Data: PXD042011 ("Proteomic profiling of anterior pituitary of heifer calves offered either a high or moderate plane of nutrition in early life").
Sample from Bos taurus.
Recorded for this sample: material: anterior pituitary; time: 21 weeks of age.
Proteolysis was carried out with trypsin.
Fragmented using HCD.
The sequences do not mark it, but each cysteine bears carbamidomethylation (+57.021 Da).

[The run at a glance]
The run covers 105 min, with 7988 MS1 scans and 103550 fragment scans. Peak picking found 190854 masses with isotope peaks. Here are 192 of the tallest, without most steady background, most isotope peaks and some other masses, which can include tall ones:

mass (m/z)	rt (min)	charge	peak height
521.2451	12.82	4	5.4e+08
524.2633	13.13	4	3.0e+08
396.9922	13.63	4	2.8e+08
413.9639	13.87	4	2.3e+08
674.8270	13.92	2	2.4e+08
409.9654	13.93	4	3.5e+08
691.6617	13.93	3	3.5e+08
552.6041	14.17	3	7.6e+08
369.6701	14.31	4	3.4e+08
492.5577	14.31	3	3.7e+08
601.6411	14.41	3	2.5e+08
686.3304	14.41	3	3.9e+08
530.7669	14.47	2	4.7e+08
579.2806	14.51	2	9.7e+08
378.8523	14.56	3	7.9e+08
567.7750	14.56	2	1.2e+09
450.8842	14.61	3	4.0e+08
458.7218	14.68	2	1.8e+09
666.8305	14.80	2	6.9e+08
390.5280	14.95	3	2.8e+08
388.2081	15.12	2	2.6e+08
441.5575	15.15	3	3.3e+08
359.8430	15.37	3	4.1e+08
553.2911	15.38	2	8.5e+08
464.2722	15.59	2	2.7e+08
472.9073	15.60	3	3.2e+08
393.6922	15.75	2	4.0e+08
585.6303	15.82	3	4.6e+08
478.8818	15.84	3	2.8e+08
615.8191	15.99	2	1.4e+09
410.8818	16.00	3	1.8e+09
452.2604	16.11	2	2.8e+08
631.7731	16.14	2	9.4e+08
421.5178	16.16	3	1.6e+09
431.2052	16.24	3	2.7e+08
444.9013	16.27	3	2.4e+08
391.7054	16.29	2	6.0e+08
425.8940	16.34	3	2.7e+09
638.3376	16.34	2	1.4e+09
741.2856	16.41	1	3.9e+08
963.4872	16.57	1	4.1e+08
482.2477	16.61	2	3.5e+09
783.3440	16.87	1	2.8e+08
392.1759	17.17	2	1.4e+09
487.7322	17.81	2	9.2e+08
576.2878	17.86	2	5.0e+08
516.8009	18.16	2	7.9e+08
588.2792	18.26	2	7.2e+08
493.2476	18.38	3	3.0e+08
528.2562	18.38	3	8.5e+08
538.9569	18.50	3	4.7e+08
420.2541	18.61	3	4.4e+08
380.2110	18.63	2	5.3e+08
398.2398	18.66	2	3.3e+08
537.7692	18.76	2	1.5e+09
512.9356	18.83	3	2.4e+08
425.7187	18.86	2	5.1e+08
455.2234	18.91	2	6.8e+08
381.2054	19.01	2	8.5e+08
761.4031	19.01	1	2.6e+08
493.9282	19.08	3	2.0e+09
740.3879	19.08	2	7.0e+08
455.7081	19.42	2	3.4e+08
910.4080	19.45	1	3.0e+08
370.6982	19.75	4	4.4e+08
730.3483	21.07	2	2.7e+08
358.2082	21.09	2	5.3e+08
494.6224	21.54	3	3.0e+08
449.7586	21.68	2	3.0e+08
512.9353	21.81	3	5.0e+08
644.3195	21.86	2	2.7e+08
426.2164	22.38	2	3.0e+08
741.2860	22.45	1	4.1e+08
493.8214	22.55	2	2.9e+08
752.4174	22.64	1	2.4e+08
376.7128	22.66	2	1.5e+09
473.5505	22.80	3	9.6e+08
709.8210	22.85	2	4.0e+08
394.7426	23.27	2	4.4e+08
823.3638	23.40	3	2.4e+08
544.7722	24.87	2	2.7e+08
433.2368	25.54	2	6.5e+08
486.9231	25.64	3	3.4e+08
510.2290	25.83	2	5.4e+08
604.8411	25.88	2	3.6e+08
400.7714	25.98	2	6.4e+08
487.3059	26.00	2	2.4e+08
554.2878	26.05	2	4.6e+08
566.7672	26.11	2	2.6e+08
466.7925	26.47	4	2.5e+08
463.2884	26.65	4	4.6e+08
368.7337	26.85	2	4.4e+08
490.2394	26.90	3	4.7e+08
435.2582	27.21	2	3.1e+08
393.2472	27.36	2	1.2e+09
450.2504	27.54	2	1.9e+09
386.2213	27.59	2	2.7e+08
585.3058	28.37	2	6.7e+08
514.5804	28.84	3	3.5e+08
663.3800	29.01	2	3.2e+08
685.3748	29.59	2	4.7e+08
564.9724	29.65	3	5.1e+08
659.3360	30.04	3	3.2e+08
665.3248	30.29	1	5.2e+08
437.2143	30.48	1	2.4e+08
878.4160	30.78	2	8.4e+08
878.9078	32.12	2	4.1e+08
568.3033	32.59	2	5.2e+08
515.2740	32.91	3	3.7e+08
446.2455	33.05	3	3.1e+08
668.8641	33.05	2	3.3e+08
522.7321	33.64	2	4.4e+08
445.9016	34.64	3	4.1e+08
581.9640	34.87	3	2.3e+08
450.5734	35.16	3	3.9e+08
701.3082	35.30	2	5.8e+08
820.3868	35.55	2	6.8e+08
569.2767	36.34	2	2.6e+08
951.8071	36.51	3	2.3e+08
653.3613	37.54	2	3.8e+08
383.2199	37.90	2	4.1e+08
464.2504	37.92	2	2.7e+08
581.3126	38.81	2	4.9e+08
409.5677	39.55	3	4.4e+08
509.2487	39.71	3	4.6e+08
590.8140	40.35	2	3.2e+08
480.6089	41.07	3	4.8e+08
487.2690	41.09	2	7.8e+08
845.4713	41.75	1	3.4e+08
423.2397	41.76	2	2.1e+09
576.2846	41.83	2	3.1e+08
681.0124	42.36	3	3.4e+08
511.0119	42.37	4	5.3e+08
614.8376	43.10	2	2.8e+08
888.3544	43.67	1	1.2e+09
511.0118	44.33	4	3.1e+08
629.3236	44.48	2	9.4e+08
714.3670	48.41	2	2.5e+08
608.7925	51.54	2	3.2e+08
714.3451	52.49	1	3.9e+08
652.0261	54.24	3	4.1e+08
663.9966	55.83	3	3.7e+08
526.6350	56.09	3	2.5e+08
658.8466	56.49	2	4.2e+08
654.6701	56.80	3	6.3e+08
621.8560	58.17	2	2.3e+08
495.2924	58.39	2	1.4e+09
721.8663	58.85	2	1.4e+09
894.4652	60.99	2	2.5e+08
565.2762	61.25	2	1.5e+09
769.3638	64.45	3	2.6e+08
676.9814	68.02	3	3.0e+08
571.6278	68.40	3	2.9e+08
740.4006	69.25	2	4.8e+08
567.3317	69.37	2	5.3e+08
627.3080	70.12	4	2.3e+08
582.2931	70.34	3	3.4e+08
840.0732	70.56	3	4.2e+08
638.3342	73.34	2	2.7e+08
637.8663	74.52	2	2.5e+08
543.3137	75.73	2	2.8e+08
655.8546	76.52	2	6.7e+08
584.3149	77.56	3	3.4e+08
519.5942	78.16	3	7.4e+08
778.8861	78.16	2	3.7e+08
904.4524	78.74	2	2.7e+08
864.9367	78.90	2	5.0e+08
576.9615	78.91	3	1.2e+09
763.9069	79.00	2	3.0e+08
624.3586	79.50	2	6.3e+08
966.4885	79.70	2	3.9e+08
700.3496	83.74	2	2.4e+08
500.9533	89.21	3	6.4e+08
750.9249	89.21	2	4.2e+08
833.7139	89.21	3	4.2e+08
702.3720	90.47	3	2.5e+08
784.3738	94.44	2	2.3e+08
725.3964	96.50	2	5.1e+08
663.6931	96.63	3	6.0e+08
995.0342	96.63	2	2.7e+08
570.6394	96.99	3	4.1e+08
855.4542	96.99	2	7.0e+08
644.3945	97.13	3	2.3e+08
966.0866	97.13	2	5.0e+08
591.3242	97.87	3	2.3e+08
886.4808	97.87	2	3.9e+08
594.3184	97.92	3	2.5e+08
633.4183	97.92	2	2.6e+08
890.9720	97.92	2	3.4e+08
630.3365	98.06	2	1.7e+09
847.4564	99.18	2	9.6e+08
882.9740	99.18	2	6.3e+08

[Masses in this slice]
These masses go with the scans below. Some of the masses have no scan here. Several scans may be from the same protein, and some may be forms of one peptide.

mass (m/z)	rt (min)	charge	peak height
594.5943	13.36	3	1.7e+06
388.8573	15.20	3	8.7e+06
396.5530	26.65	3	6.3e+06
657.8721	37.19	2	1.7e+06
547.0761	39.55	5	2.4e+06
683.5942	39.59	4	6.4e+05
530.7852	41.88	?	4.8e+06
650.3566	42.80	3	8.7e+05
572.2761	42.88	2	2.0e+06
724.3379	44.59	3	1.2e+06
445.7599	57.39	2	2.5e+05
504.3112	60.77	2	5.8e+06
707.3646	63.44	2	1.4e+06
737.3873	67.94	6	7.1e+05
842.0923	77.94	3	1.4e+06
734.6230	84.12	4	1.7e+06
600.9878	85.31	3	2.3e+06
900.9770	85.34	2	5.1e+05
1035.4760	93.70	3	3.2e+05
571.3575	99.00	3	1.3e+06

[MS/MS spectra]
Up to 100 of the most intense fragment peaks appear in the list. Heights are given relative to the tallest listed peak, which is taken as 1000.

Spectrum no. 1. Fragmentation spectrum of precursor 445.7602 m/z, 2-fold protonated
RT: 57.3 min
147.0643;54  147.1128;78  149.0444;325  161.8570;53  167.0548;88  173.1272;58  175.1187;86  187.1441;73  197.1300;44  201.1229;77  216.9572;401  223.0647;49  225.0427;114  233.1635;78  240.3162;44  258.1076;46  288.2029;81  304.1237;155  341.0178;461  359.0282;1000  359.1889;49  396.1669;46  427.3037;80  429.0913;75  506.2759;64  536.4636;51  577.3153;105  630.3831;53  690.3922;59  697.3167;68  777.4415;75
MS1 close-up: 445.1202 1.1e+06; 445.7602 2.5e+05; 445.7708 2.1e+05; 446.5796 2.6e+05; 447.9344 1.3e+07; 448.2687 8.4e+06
ID: LSLAMLSR
Chance of being right: 0.90
Next best: none close
Source protein: Leucine rich repeat and sterile alpha motif containing 1 (LRSAM1, A0AAA9TBE0)
Matched peaks: 175.1187 -> y1, 506.2759 -> y4, 577.3153 -> y5, 690.3922 -> y6, 777.4415 -> y7, 201.1229 -> b2, 173.1272 -> a2

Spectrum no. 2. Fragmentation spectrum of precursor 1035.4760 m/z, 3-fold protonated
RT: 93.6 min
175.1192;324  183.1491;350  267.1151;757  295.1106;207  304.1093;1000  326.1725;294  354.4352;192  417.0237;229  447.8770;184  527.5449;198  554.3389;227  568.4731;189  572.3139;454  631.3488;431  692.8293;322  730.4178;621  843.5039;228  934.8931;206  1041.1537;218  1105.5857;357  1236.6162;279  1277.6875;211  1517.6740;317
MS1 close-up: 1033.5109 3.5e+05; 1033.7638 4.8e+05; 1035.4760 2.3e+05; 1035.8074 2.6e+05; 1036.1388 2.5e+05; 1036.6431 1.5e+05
ID: MYPIDFEKDDDTNFHMDFIVAASNLR
Chance of being right: 0.90
Next best: none close
Source protein: Ubiquitin-like modifier-activating enzyme 1 (UBA1, A3KMV5)
Matched peaks: 175.1192 -> y1, 631.3488 -> y6, 730.4178 -> y7, 843.5039 -> y8, 1105.5857 -> y10, 295.1106 -> b2, 934.8931 -> b15 2+, 267.1151 -> a2, 326.1725 -> internal-PID

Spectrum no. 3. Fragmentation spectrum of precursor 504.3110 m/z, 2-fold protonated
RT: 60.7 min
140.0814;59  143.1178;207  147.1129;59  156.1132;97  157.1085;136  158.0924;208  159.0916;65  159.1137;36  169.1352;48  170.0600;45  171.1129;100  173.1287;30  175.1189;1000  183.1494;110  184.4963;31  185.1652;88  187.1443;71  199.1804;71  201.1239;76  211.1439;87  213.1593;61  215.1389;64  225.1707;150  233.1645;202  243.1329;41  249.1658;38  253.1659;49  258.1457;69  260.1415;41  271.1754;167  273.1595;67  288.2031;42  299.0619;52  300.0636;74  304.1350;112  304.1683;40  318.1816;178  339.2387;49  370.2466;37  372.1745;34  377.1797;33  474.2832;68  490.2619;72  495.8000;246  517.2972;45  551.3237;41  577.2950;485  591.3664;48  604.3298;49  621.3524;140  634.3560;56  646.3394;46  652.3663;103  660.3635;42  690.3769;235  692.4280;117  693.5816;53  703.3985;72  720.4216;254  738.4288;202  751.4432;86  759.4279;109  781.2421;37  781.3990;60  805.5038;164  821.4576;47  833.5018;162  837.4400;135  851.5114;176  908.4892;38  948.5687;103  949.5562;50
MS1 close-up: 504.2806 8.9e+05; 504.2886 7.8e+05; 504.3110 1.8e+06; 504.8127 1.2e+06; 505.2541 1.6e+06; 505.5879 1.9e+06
ID: RLFGFVLR
Chance of being right: 0.99
Next best: none close
Source protein: DCC-interacting protein 13-alpha (APPL1, A5PKI0)
Matched peaks: 175.1189 -> y1, 288.2031 -> y2, 591.3664 -> y5, 738.4288 -> y6, 851.5114 -> y7, 474.2832 -> b4, 621.3524 -> b5, 720.4216 -> b6, 833.5018 -> b7, 157.1085 -> y1-H2O, 158.0924 -> y1-NH3, 271.1754 -> y2-NH3, 370.2466 -> y3-NH3, 253.1659 -> b2-NH3, 604.3298 -> b5-NH3, 703.3985 -> b6-NH3, 692.4280 -> a6, 805.5038 -> a7, 495.8000 -> precursor-NH3 2+, 304.1683 -> internal-GFV, 318.1816 -> internal-LFG
Likely also present: KPLPDTVLEELQK, charge 3, m/z 503.96; its peaks: 147.1129 -> y1, 339.2387 -> b3, 517.2972 -> y4, 646.3394 -> y5, 652.3663 -> b6, 759.4279 -> y6

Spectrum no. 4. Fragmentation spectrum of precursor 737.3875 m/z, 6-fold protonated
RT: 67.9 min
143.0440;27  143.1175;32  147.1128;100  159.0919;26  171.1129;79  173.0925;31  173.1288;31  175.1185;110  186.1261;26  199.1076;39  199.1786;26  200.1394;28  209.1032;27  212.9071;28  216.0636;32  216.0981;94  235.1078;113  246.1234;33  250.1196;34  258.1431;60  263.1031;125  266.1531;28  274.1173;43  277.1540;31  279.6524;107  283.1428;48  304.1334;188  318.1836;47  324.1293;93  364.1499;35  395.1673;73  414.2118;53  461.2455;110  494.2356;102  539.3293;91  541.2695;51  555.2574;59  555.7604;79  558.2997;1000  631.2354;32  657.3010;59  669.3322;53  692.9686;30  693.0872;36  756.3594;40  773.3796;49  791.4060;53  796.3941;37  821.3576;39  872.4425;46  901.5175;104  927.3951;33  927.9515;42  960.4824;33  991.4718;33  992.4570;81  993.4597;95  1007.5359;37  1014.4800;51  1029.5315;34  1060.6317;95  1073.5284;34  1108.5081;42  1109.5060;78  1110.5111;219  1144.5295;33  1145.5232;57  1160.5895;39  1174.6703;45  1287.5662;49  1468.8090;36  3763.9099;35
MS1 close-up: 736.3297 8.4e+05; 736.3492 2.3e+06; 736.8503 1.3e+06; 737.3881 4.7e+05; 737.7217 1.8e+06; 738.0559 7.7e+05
ID: EGHAVYPQLRPGYIPIPVLHEGAPSRPHPVFAYSQPGTQR
Chance of being right: 0.60
Next best: none close
Source protein: BAG family molecular chaperone regulator 3 (BAG3, F1MIU2), if the peptide is right
Matched peaks: 175.1185 -> y1, 461.2455 -> y4, 558.2997 -> y5, 279.6524 -> y5 2+, 773.3796 -> y7, 324.1293 -> b3, 395.1673 -> b4, 494.2356 -> b5, 657.3010 -> b6, 791.4060 -> b14 2+, 541.2695 -> y5-NH3, 669.3322 -> y6-NH3, 756.3594 -> y7-NH3

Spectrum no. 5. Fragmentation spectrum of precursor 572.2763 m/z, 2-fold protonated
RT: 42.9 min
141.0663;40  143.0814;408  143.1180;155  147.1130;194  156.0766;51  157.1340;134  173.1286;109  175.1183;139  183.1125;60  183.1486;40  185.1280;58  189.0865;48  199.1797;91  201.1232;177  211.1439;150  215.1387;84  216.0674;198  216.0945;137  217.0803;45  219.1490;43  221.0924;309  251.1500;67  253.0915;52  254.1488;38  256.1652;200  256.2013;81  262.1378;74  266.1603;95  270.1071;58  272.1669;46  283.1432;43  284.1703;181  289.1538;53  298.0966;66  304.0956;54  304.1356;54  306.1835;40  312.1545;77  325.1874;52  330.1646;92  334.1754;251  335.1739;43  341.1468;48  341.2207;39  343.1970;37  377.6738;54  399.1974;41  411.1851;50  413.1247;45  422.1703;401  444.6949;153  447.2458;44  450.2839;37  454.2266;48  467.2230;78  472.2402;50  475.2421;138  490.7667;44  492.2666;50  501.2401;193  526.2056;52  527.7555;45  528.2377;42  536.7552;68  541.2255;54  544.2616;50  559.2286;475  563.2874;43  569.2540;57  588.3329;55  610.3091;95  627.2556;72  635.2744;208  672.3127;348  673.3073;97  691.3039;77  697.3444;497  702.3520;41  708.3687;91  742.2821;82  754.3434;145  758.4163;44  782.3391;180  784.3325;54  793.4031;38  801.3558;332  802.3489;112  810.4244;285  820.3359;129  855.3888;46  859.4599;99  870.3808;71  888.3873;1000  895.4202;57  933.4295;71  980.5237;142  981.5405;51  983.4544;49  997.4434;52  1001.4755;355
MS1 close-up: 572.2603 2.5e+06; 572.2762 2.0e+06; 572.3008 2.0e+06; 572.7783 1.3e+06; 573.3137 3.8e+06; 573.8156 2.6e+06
ID: AALSELHCDK
Chance of being right: 0.99
Next best: none close
Source protein: Hemoglobin subunit beta (HBB, P02070) (or a close relative)
Matched peaks: 147.1130 -> y1, 262.1378 -> y2, 422.1703 -> y3, 559.2286 -> y4, 672.3127 -> y5, 801.3558 -> y6, 888.3873 -> y7, 444.6949 -> y7 2+, 1001.4755 -> y8, 501.2401 -> y8 2+, 536.7552 -> y9 2+, 143.0814 -> b2, 256.1652 -> b3, 343.1970 -> b4, 472.2402 -> b5, 997.4434 -> b9, 784.3325 -> y6-NH3, 870.3808 -> y7-H2O, 983.4544 -> y8-H2O, 527.7555 -> y9-H2O 2+, 325.1874 -> b4-H2O, 454.2266 -> b5-H2O, 157.1340 -> internal-AL-CO, 173.1286 -> internal-LS-CO, 183.1125 -> internal-LS-H2O, 185.1280 -> internal-AL, 189.0865 -> internal-SE-CO, 201.1232 -> internal-LS, 217.0803 -> internal-SE, 251.1500 -> internal-LH, 298.0966 -> internal-HC, 312.1545 -> internal-LSE-H2O, 330.1646 -> internal-LSE, 413.1247 -> internal-HCD, 467.2230 -> internal-SELH, 526.2056 -> internal-LHCD

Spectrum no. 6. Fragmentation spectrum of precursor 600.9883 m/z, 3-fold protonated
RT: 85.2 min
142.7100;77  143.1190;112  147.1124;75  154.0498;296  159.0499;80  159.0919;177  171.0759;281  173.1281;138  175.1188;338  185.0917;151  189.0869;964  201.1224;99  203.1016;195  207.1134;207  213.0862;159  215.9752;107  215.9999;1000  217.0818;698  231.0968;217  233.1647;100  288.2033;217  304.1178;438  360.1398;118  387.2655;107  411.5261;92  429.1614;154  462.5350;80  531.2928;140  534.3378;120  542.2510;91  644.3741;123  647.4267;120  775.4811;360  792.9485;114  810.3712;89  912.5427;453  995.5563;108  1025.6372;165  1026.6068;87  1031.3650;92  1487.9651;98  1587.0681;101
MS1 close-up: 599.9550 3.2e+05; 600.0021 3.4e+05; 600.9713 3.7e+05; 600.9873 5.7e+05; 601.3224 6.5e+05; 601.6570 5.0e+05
ID: SETEESILHQLFIVR
Chance of being right: 0.99
Next best: none close
Source protein: DCC-interacting protein 13-alpha (APPL1, A5PKI0)
Matched peaks: 175.1188 -> y1, 387.2655 -> y3, 534.3378 -> y4, 647.4267 -> y5, 775.4811 -> y6, 912.5427 -> y7, 1025.6372 -> y8, 792.9485 -> y13 2+, 217.0818 -> b2, 429.1614 -> b4-H2O, 189.0869 -> a2, 173.1281 -> internal-SI-CO, 201.1224 -> internal-SI, 203.1016 -> internal-ET-CO, 213.0862 -> internal-ET-H2O, 231.0968 -> internal-ET, 360.1398 -> internal-ETE

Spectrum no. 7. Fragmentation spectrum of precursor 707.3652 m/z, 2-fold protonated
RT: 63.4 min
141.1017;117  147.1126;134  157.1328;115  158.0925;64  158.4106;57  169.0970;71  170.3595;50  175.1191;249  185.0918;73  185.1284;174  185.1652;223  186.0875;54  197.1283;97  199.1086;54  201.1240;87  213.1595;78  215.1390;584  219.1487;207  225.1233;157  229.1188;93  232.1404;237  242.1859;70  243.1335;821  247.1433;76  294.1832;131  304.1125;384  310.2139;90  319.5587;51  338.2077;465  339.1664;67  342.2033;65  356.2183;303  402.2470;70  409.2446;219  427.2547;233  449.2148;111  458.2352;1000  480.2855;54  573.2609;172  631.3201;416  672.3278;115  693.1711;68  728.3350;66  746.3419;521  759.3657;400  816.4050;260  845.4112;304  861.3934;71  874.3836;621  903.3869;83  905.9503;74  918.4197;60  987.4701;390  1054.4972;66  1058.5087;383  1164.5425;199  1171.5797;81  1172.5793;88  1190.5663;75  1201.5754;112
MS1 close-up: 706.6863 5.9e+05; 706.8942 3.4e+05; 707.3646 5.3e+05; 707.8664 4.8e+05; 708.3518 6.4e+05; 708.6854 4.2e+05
ID: ELLALDSVDPEGR
Chance of being right: 0.99
Next best: none close
Source protein: BAG family molecular chaperone regulator 3 (BAG3, F1MIU2)
Matched peaks: 175.1191 -> y1, 232.1404 -> y2, 458.2352 -> y4, 573.2609 -> y5, 672.3278 -> y6, 759.3657 -> y7, 874.3836 -> y8, 987.4701 -> y9, 1058.5087 -> y10, 1171.5797 -> y11, 243.1335 -> b2, 356.2183 -> b3, 427.2547 -> b4, 158.0925 -> y1-NH3, 225.1233 -> b2-H2O, 338.2077 -> b3-H2O, 409.2446 -> b4-H2O, 215.1390 -> a2, 157.1328 -> internal-LA-CO, 185.1284 -> internal-LA, 201.1240 -> internal-LD-CO, 229.1188 -> internal-LD, 1172.5793 -> y11 iso1
Likely also present: VFFVHEGYQGLVDGGDNIR, charge 3, m/z 708.02; its peaks: 247.1433 -> b2, 402.2470 -> y3, 746.3419 -> y7, 816.4050 -> b7, 845.4112 -> y8, 1164.5425 -> b10

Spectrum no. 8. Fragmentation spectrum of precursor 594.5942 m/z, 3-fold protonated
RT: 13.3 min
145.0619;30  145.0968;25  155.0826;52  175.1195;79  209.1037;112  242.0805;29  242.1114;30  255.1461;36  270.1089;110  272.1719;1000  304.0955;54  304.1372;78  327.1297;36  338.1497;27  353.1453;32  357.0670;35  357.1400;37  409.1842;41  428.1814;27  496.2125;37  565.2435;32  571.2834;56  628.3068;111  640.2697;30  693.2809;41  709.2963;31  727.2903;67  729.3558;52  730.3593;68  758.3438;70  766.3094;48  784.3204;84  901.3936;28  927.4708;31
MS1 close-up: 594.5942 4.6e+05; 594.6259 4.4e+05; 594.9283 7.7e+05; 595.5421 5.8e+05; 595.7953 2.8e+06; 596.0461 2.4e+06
ID: HAEASSGSGPGDTGPSDPR
Chance of being right: 0.99
Next best: none close
Source protein: Zinc finger CCCH domain-containing protein 4 (ZC3H4, A0AAA9SY77)
Matched peaks: 175.1195 -> y1, 272.1719 -> y2, 571.2834 -> y5, 628.3068 -> y6, 729.3558 -> y7, 901.3936 -> y9, 209.1037 -> b2, 338.1497 -> b3, 409.1842 -> b4, 496.2125 -> b5, 640.2697 -> b7, 784.3204 -> b9, 255.1461 -> y2-NH3, 565.2435 -> b6-H2O, 709.2963 -> b8-H2O, 766.3094 -> b9-H2O, 145.0619 -> internal-SG, 155.0826 -> internal-GP, 270.1089 -> internal-PGD, 327.1297 -> internal-GPGD, 357.1400 -> internal-GPSD, 428.1814 -> internal-PGDTG

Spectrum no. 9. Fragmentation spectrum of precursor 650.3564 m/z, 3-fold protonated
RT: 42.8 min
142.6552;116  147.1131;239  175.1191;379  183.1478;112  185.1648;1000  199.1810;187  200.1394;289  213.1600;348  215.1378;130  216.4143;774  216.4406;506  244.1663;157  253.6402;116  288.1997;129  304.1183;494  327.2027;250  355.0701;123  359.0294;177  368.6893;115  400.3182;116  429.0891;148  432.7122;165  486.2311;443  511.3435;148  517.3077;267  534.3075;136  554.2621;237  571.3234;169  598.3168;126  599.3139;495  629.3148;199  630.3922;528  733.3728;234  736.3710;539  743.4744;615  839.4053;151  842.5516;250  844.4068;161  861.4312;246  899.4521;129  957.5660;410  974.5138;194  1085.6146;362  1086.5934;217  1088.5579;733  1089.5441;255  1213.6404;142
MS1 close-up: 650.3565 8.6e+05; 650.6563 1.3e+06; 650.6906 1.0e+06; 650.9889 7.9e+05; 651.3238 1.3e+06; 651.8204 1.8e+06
ID: RAEELHQQDVLLTQLR
Chance of being right: 0.99
Next best: none close
Source protein: Tubulin-specific chaperone C (TBCC, Q3SZE9)
Matched peaks: 175.1191 -> y1, 288.1997 -> y2, 517.3077 -> y4, 630.3922 -> y5, 743.4744 -> y6, 842.5516 -> y7, 957.5660 -> y8, 1085.6146 -> y9, 486.2311 -> b4, 599.3139 -> b5, 736.3710 -> b6, 368.6893 -> b6 2+, 432.7122 -> b7 2+, 554.2621 -> b9 2+, 534.3075 -> y9-H2O 2+

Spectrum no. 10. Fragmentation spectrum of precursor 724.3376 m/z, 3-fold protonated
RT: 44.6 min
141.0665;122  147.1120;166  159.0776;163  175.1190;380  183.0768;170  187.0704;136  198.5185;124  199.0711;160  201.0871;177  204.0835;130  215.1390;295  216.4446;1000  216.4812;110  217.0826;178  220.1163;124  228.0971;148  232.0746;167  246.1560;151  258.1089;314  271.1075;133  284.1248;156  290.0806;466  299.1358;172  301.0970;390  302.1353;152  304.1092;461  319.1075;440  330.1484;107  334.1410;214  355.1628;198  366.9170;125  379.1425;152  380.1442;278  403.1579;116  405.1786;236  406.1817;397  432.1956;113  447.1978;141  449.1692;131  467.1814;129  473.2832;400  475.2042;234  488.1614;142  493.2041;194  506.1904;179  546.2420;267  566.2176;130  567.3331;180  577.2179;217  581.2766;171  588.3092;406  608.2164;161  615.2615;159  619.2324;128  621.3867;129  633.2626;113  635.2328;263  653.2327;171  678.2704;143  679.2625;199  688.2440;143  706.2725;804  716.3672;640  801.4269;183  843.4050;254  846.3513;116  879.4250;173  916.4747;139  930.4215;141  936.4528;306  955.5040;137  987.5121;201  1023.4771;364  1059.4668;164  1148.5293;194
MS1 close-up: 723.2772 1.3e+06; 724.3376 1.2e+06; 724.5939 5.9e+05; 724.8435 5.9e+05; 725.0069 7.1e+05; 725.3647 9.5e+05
ID: ELEDRFASEASGYQDNIAR
Chance of being right: 0.90
Next best: none close
Source protein: Desmin (DES, O62654)
Matched peaks: 175.1190 -> y1, 246.1560 -> y2, 473.2832 -> y4, 588.3092 -> y5, 716.3672 -> y6, 879.4250 -> y7, 936.4528 -> y8, 1023.4771 -> y9, 1148.5293 -> b10, 843.4050 -> b7-H2O, 1059.4668 -> b9-H2O, 215.1390 -> a2

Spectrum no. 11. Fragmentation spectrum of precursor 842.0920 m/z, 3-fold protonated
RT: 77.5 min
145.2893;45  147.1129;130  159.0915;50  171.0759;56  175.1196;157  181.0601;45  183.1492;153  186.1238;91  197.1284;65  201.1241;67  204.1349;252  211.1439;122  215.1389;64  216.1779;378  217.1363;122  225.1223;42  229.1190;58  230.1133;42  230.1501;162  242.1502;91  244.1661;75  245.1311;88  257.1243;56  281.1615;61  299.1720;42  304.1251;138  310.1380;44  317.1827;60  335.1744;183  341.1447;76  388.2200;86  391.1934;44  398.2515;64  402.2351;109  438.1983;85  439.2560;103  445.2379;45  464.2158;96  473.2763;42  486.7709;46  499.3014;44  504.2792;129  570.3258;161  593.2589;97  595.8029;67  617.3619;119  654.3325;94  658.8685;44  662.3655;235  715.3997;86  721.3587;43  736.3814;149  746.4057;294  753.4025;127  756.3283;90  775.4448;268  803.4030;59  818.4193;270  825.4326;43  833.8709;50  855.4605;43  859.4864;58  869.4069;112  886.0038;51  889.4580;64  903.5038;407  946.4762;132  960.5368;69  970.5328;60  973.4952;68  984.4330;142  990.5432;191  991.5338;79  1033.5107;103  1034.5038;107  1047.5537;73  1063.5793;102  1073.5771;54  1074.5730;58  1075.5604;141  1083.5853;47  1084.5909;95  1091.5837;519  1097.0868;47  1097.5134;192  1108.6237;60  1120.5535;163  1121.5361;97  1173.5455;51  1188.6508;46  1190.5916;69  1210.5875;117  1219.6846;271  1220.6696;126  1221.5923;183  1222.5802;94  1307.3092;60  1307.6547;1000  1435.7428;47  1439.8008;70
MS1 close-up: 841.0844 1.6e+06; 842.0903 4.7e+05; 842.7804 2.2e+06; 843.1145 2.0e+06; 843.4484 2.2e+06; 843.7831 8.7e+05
ID: QLLHNFPPDQLTSSGAPFWSGPK
Chance of being right: 0.99
Next best: none close
Source protein: Ubiquitin-like modifier-activating enzyme 1 (UBA1, A3KMV5)
Matched peaks: 147.1129 -> y1, 244.1661 -> y2, 388.2200 -> y4, 818.4193 -> y7, 889.4580 -> y8, 946.4762 -> y9, 1033.5107 -> y10, 1120.5535 -> y11, 1221.5923 -> y12, 242.1502 -> b2, 753.4025 -> b6, 1190.5916 -> b10, 595.8029 -> b10 2+, 225.1223 -> b2-NH3, 736.3814 -> b6-NH3, 159.0915 -> imm. W
Likely also present: RIQTYLQSTKPIIDLYEEMGK, charge 3, m/z 842.78; its peaks: 204.1349 -> y2, 335.1744 -> y3, 398.2515 -> b3, 464.2158 -> y4, 499.3014 -> b4, 593.2589 -> y5, 662.3655 -> b5, 756.3283 -> y6, 775.4448 -> b6, 869.4069 -> y7, 903.5038 -> b7, 984.4330 -> y8, 990.5432 -> b8, 1091.5837 -> b9, 1097.5134 -> y9, 1219.6846 -> b10, 1307.6547 -> y11, 1435.7428 -> y12

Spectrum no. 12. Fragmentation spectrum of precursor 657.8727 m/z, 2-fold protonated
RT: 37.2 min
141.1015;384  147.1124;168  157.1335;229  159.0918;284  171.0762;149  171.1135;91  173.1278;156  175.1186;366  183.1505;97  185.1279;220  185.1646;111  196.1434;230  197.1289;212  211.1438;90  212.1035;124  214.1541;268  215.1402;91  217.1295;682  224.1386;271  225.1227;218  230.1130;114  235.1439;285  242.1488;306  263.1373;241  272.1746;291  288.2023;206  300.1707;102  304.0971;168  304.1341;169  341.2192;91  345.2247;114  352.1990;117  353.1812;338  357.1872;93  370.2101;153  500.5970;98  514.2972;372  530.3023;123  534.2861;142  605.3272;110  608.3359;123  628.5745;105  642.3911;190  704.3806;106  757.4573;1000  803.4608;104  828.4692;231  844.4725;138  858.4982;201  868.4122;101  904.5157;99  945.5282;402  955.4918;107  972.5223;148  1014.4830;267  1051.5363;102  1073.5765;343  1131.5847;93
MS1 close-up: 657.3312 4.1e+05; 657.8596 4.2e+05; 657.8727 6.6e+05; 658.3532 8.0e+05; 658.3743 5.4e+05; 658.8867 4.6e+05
ID: QLQSTPTTIGIR
Chance of being right: 0.99
Next best: none close
Source protein: Telomeric repeat-binding factor 2 (TERF2, A0AAA9SI19)
Matched peaks: 175.1186 -> y1, 288.2023 -> y2, 345.2247 -> y3, 757.4573 -> y7, 858.4982 -> y8, 945.5282 -> y9, 1073.5765 -> y10, 242.1488 -> b2, 370.2101 -> b3, 642.3911 -> y6-H2O, 224.1386 -> b2-H2O, 225.1227 -> b2-NH3, 352.1990 -> b3-H2O, 353.1812 -> b3-NH3, 214.1541 -> a2
Likely also present: VLQATVVAVGSGSK, charge 2, m/z 658.38; its peaks: 147.1124 -> y1, 341.2192 -> b3, 534.2861 -> y6, 605.3272 -> y7, 803.4608 -> y9

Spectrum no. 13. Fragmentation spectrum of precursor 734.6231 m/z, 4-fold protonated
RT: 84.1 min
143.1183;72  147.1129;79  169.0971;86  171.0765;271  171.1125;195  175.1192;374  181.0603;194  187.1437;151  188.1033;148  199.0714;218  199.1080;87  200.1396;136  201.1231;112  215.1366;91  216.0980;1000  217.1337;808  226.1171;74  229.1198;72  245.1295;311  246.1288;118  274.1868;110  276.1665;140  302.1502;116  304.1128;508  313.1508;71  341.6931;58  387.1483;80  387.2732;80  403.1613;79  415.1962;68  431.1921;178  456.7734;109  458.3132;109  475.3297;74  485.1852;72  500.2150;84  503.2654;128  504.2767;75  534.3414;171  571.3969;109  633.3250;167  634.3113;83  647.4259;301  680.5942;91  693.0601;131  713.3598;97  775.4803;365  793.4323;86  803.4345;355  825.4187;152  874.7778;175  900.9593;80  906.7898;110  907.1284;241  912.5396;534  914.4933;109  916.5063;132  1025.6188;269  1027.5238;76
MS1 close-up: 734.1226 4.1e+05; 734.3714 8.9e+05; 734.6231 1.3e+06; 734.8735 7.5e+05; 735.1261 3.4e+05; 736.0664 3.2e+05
ID: TNPFGESGGGTKSETEESILHQLFIVR selected as M+2
Chance of being right: 0.90
Next best: none close
Source protein: DCC-interacting protein 13-alpha (APPL1, A5PKI0)
Matched peaks: 175.1192 -> y1, 274.1868 -> y2, 387.2732 -> y3, 534.3414 -> y4, 647.4259 -> y5, 775.4803 -> y6, 912.5396 -> y7, 456.7734 -> y7 2+, 1025.6188 -> y8, 825.4187 -> y23 3+, 906.7898 -> y25 3+, 216.0980 -> b2, 313.1508 -> b3, 199.0714 -> b2-NH3, 500.2150 -> b5-NH3, 188.1033 -> a2, 302.1502 -> internal-PFG, 431.1921 -> internal-PFGE, 907.1284 -> y25 3+ iso1

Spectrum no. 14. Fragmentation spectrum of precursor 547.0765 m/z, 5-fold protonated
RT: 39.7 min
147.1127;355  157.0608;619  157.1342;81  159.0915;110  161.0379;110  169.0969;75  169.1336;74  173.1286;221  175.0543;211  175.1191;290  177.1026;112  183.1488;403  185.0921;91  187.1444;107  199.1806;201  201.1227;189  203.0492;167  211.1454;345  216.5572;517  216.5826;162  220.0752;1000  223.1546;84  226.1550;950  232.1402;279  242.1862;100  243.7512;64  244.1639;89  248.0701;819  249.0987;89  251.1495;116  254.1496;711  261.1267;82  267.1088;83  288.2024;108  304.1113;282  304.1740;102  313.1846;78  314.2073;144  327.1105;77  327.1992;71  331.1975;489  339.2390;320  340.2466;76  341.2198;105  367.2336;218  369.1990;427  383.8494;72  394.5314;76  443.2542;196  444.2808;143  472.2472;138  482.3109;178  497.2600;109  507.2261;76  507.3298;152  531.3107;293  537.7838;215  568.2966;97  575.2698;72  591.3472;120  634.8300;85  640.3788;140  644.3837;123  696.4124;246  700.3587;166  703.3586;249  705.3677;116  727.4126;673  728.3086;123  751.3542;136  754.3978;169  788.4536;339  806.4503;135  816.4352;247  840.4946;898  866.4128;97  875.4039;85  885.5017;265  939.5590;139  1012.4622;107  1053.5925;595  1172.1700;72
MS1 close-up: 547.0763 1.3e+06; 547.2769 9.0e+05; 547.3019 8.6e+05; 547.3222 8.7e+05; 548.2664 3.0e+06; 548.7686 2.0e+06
ID: YSRPAQLHIGFQALHHFCAQHGR
Chance of being right: 0.90
Next best: none close
Source protein: Ubiquitin-like modifier-activating enzyme 1 (UBA1, A3KMV5)
Matched peaks: 175.1191 -> y1, 232.1402 -> y2, 369.1990 -> y3, 497.2600 -> y4, 568.2966 -> y5, 875.4039 -> y7, 1012.4622 -> y8, 575.2698 -> y9 2+, 383.8494 -> y9 3+, 703.3586 -> b6, 816.4352 -> b7
Likely also present: CSPLKPAPGSLSLPSK, charge 3, m/z 546.97; its peaks: 147.1127 -> y1, 248.0701 -> b2, 331.1975 -> y3, 444.2808 -> y4, 754.3978 -> b7, 788.4536 -> y8, 885.5017 -> y9, 1053.5925 -> y11

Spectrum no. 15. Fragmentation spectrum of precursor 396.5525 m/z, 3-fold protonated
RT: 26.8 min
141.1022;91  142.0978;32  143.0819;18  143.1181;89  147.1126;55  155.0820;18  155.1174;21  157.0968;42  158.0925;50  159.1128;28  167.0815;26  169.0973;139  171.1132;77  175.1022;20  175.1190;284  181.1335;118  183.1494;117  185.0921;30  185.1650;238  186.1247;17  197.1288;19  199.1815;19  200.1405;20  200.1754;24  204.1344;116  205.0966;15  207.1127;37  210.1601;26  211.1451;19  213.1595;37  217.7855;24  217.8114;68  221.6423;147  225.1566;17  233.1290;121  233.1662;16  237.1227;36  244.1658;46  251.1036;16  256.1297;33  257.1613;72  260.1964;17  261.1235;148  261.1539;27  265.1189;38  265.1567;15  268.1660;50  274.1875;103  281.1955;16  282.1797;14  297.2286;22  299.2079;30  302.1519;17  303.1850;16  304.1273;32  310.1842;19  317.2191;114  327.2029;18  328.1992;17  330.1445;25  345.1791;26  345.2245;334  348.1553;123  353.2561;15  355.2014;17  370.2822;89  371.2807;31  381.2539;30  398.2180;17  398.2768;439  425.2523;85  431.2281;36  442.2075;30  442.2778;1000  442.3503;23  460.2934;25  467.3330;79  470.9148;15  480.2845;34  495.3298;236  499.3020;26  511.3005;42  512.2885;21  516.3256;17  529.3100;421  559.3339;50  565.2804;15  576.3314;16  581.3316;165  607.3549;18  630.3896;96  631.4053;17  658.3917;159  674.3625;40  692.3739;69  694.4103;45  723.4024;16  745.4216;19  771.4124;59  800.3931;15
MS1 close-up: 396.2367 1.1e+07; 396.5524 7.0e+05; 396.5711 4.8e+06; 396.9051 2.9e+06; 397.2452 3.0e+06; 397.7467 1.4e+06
ID: VIDHFTSQLK
Chance of being right: 0.35
Next best: none close
Source protein: CAP-Gly domain containing linker protein 1 (CLIP1, A0A3Q1MMB2), if the peptide is right
Matched peaks: 147.1126 -> y1, 260.1964 -> y2, 576.3314 -> y5, 723.4024 -> y6, 213.1595 -> b2, 233.1290 -> b4 2+, 800.3931 -> b7, 185.1650 -> a2
Likely also present: KVAVPYSPAVR, charge 3, m/z 396.24; its peaks: 175.1190 -> y1, 274.1875 -> y2, 299.2079 -> b3, 345.2245 -> y3, 398.2768 -> b4, 442.2778 -> y4, 495.3298 -> b5, 529.3100 -> y5, 658.3917 -> b6, 692.3739 -> y6, 745.4216 -> b7

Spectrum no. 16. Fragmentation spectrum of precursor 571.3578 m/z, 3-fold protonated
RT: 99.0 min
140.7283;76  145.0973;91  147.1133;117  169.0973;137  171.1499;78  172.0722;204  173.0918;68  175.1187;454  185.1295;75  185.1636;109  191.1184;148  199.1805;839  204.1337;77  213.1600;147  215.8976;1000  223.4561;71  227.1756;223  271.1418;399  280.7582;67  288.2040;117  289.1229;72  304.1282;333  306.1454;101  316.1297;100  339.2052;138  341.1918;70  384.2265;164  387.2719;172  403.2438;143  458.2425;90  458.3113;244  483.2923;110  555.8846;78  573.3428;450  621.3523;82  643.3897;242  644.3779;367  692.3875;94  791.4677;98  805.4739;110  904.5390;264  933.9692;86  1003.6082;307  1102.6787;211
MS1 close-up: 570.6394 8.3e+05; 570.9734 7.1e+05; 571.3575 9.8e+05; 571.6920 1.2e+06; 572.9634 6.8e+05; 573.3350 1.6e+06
ID: LLGNVLVVVLARNFGK
Chance of being right: 0.99
Next best: none close
Source protein: Hemoglobin subunit beta (HBB, P02070) (or a close relative)
Matched peaks: 147.1133 -> y1, 204.1337 -> y2, 621.3523 -> y5, 692.3875 -> y6, 805.4739 -> y7, 403.2438 -> y7 2+, 904.5390 -> y8, 1003.6082 -> y9, 1102.6787 -> y10, 227.1756 -> b2, 199.1805 -> a2, 271.1418 -> internal-GNV, 384.2265 -> internal-LGNV

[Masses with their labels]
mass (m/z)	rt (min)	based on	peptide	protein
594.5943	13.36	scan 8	HAEASSGSGPGDTGPSDPR	ZC3H4
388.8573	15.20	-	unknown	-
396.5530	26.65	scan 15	VIDHFTSQLK (only a guess)	CLIP1, if the peptide is right
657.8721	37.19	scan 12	QLQSTPTTIGIR	TERF2
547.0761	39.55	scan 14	YSRPAQLHIGFQALHHFCAQHGR	UBA1
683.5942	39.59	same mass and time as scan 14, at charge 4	YSRPAQLHIGFQALHHFCAQHGR	UBA1
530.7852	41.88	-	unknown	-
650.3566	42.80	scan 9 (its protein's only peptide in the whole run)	RAEELHQQDVLLTQLR	TBCC (rests on one peptide)
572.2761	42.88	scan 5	AALSELHCDK	HBB (or a close relative)
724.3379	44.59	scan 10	ELEDRFASEASGYQDNIAR	DES
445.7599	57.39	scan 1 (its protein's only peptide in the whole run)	LSLAMLSR	LRSAM1 (rests on one peptide)
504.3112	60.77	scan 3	RLFGFVLR	APPL1
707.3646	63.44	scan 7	ELLALDSVDPEGR	BAG3
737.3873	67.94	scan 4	EGHAVYPQLRPGYIPIPVLHEGAPSRPHPVFAYSQPGTQR (uncertain)	BAG3, if the peptide is right
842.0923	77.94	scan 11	QLLHNFPPDQLTSSGAPFWSGPK	UBA1
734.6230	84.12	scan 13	TNPFGESGGGTKSETEESILHQLFIVR selected as M+2	APPL1
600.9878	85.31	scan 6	SETEESILHQLFIVR	APPL1
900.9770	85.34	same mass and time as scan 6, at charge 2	SETEESILHQLFIVR	APPL1
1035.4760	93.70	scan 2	MYPIDFEKDDDTNFHMDFIVAASNLR	UBA1
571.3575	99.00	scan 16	LLGNVLVVVLARNFGK	HBB (or a close relative)

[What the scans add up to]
- Scans 2, 11 and 14: 3 peptides of Ubiquitin-like modifier-activating enzyme 1 (UBA1, A3KMV5). These scans cover residues 323-345, 724-746 and 844-869 of its 1058 residues.
- Scans 3, 6 and 13: 3 peptides of DCC-interacting protein 13-alpha (APPL1, A5PKI0). These scans cover residues 478-504 and 581-588 of its 708 residues.
- Scans 5 and 16: 2 peptides of Hemoglobin subunit beta (HBB, P02070). These scans cover residues 85-94 and 104-119 of its 145 residues.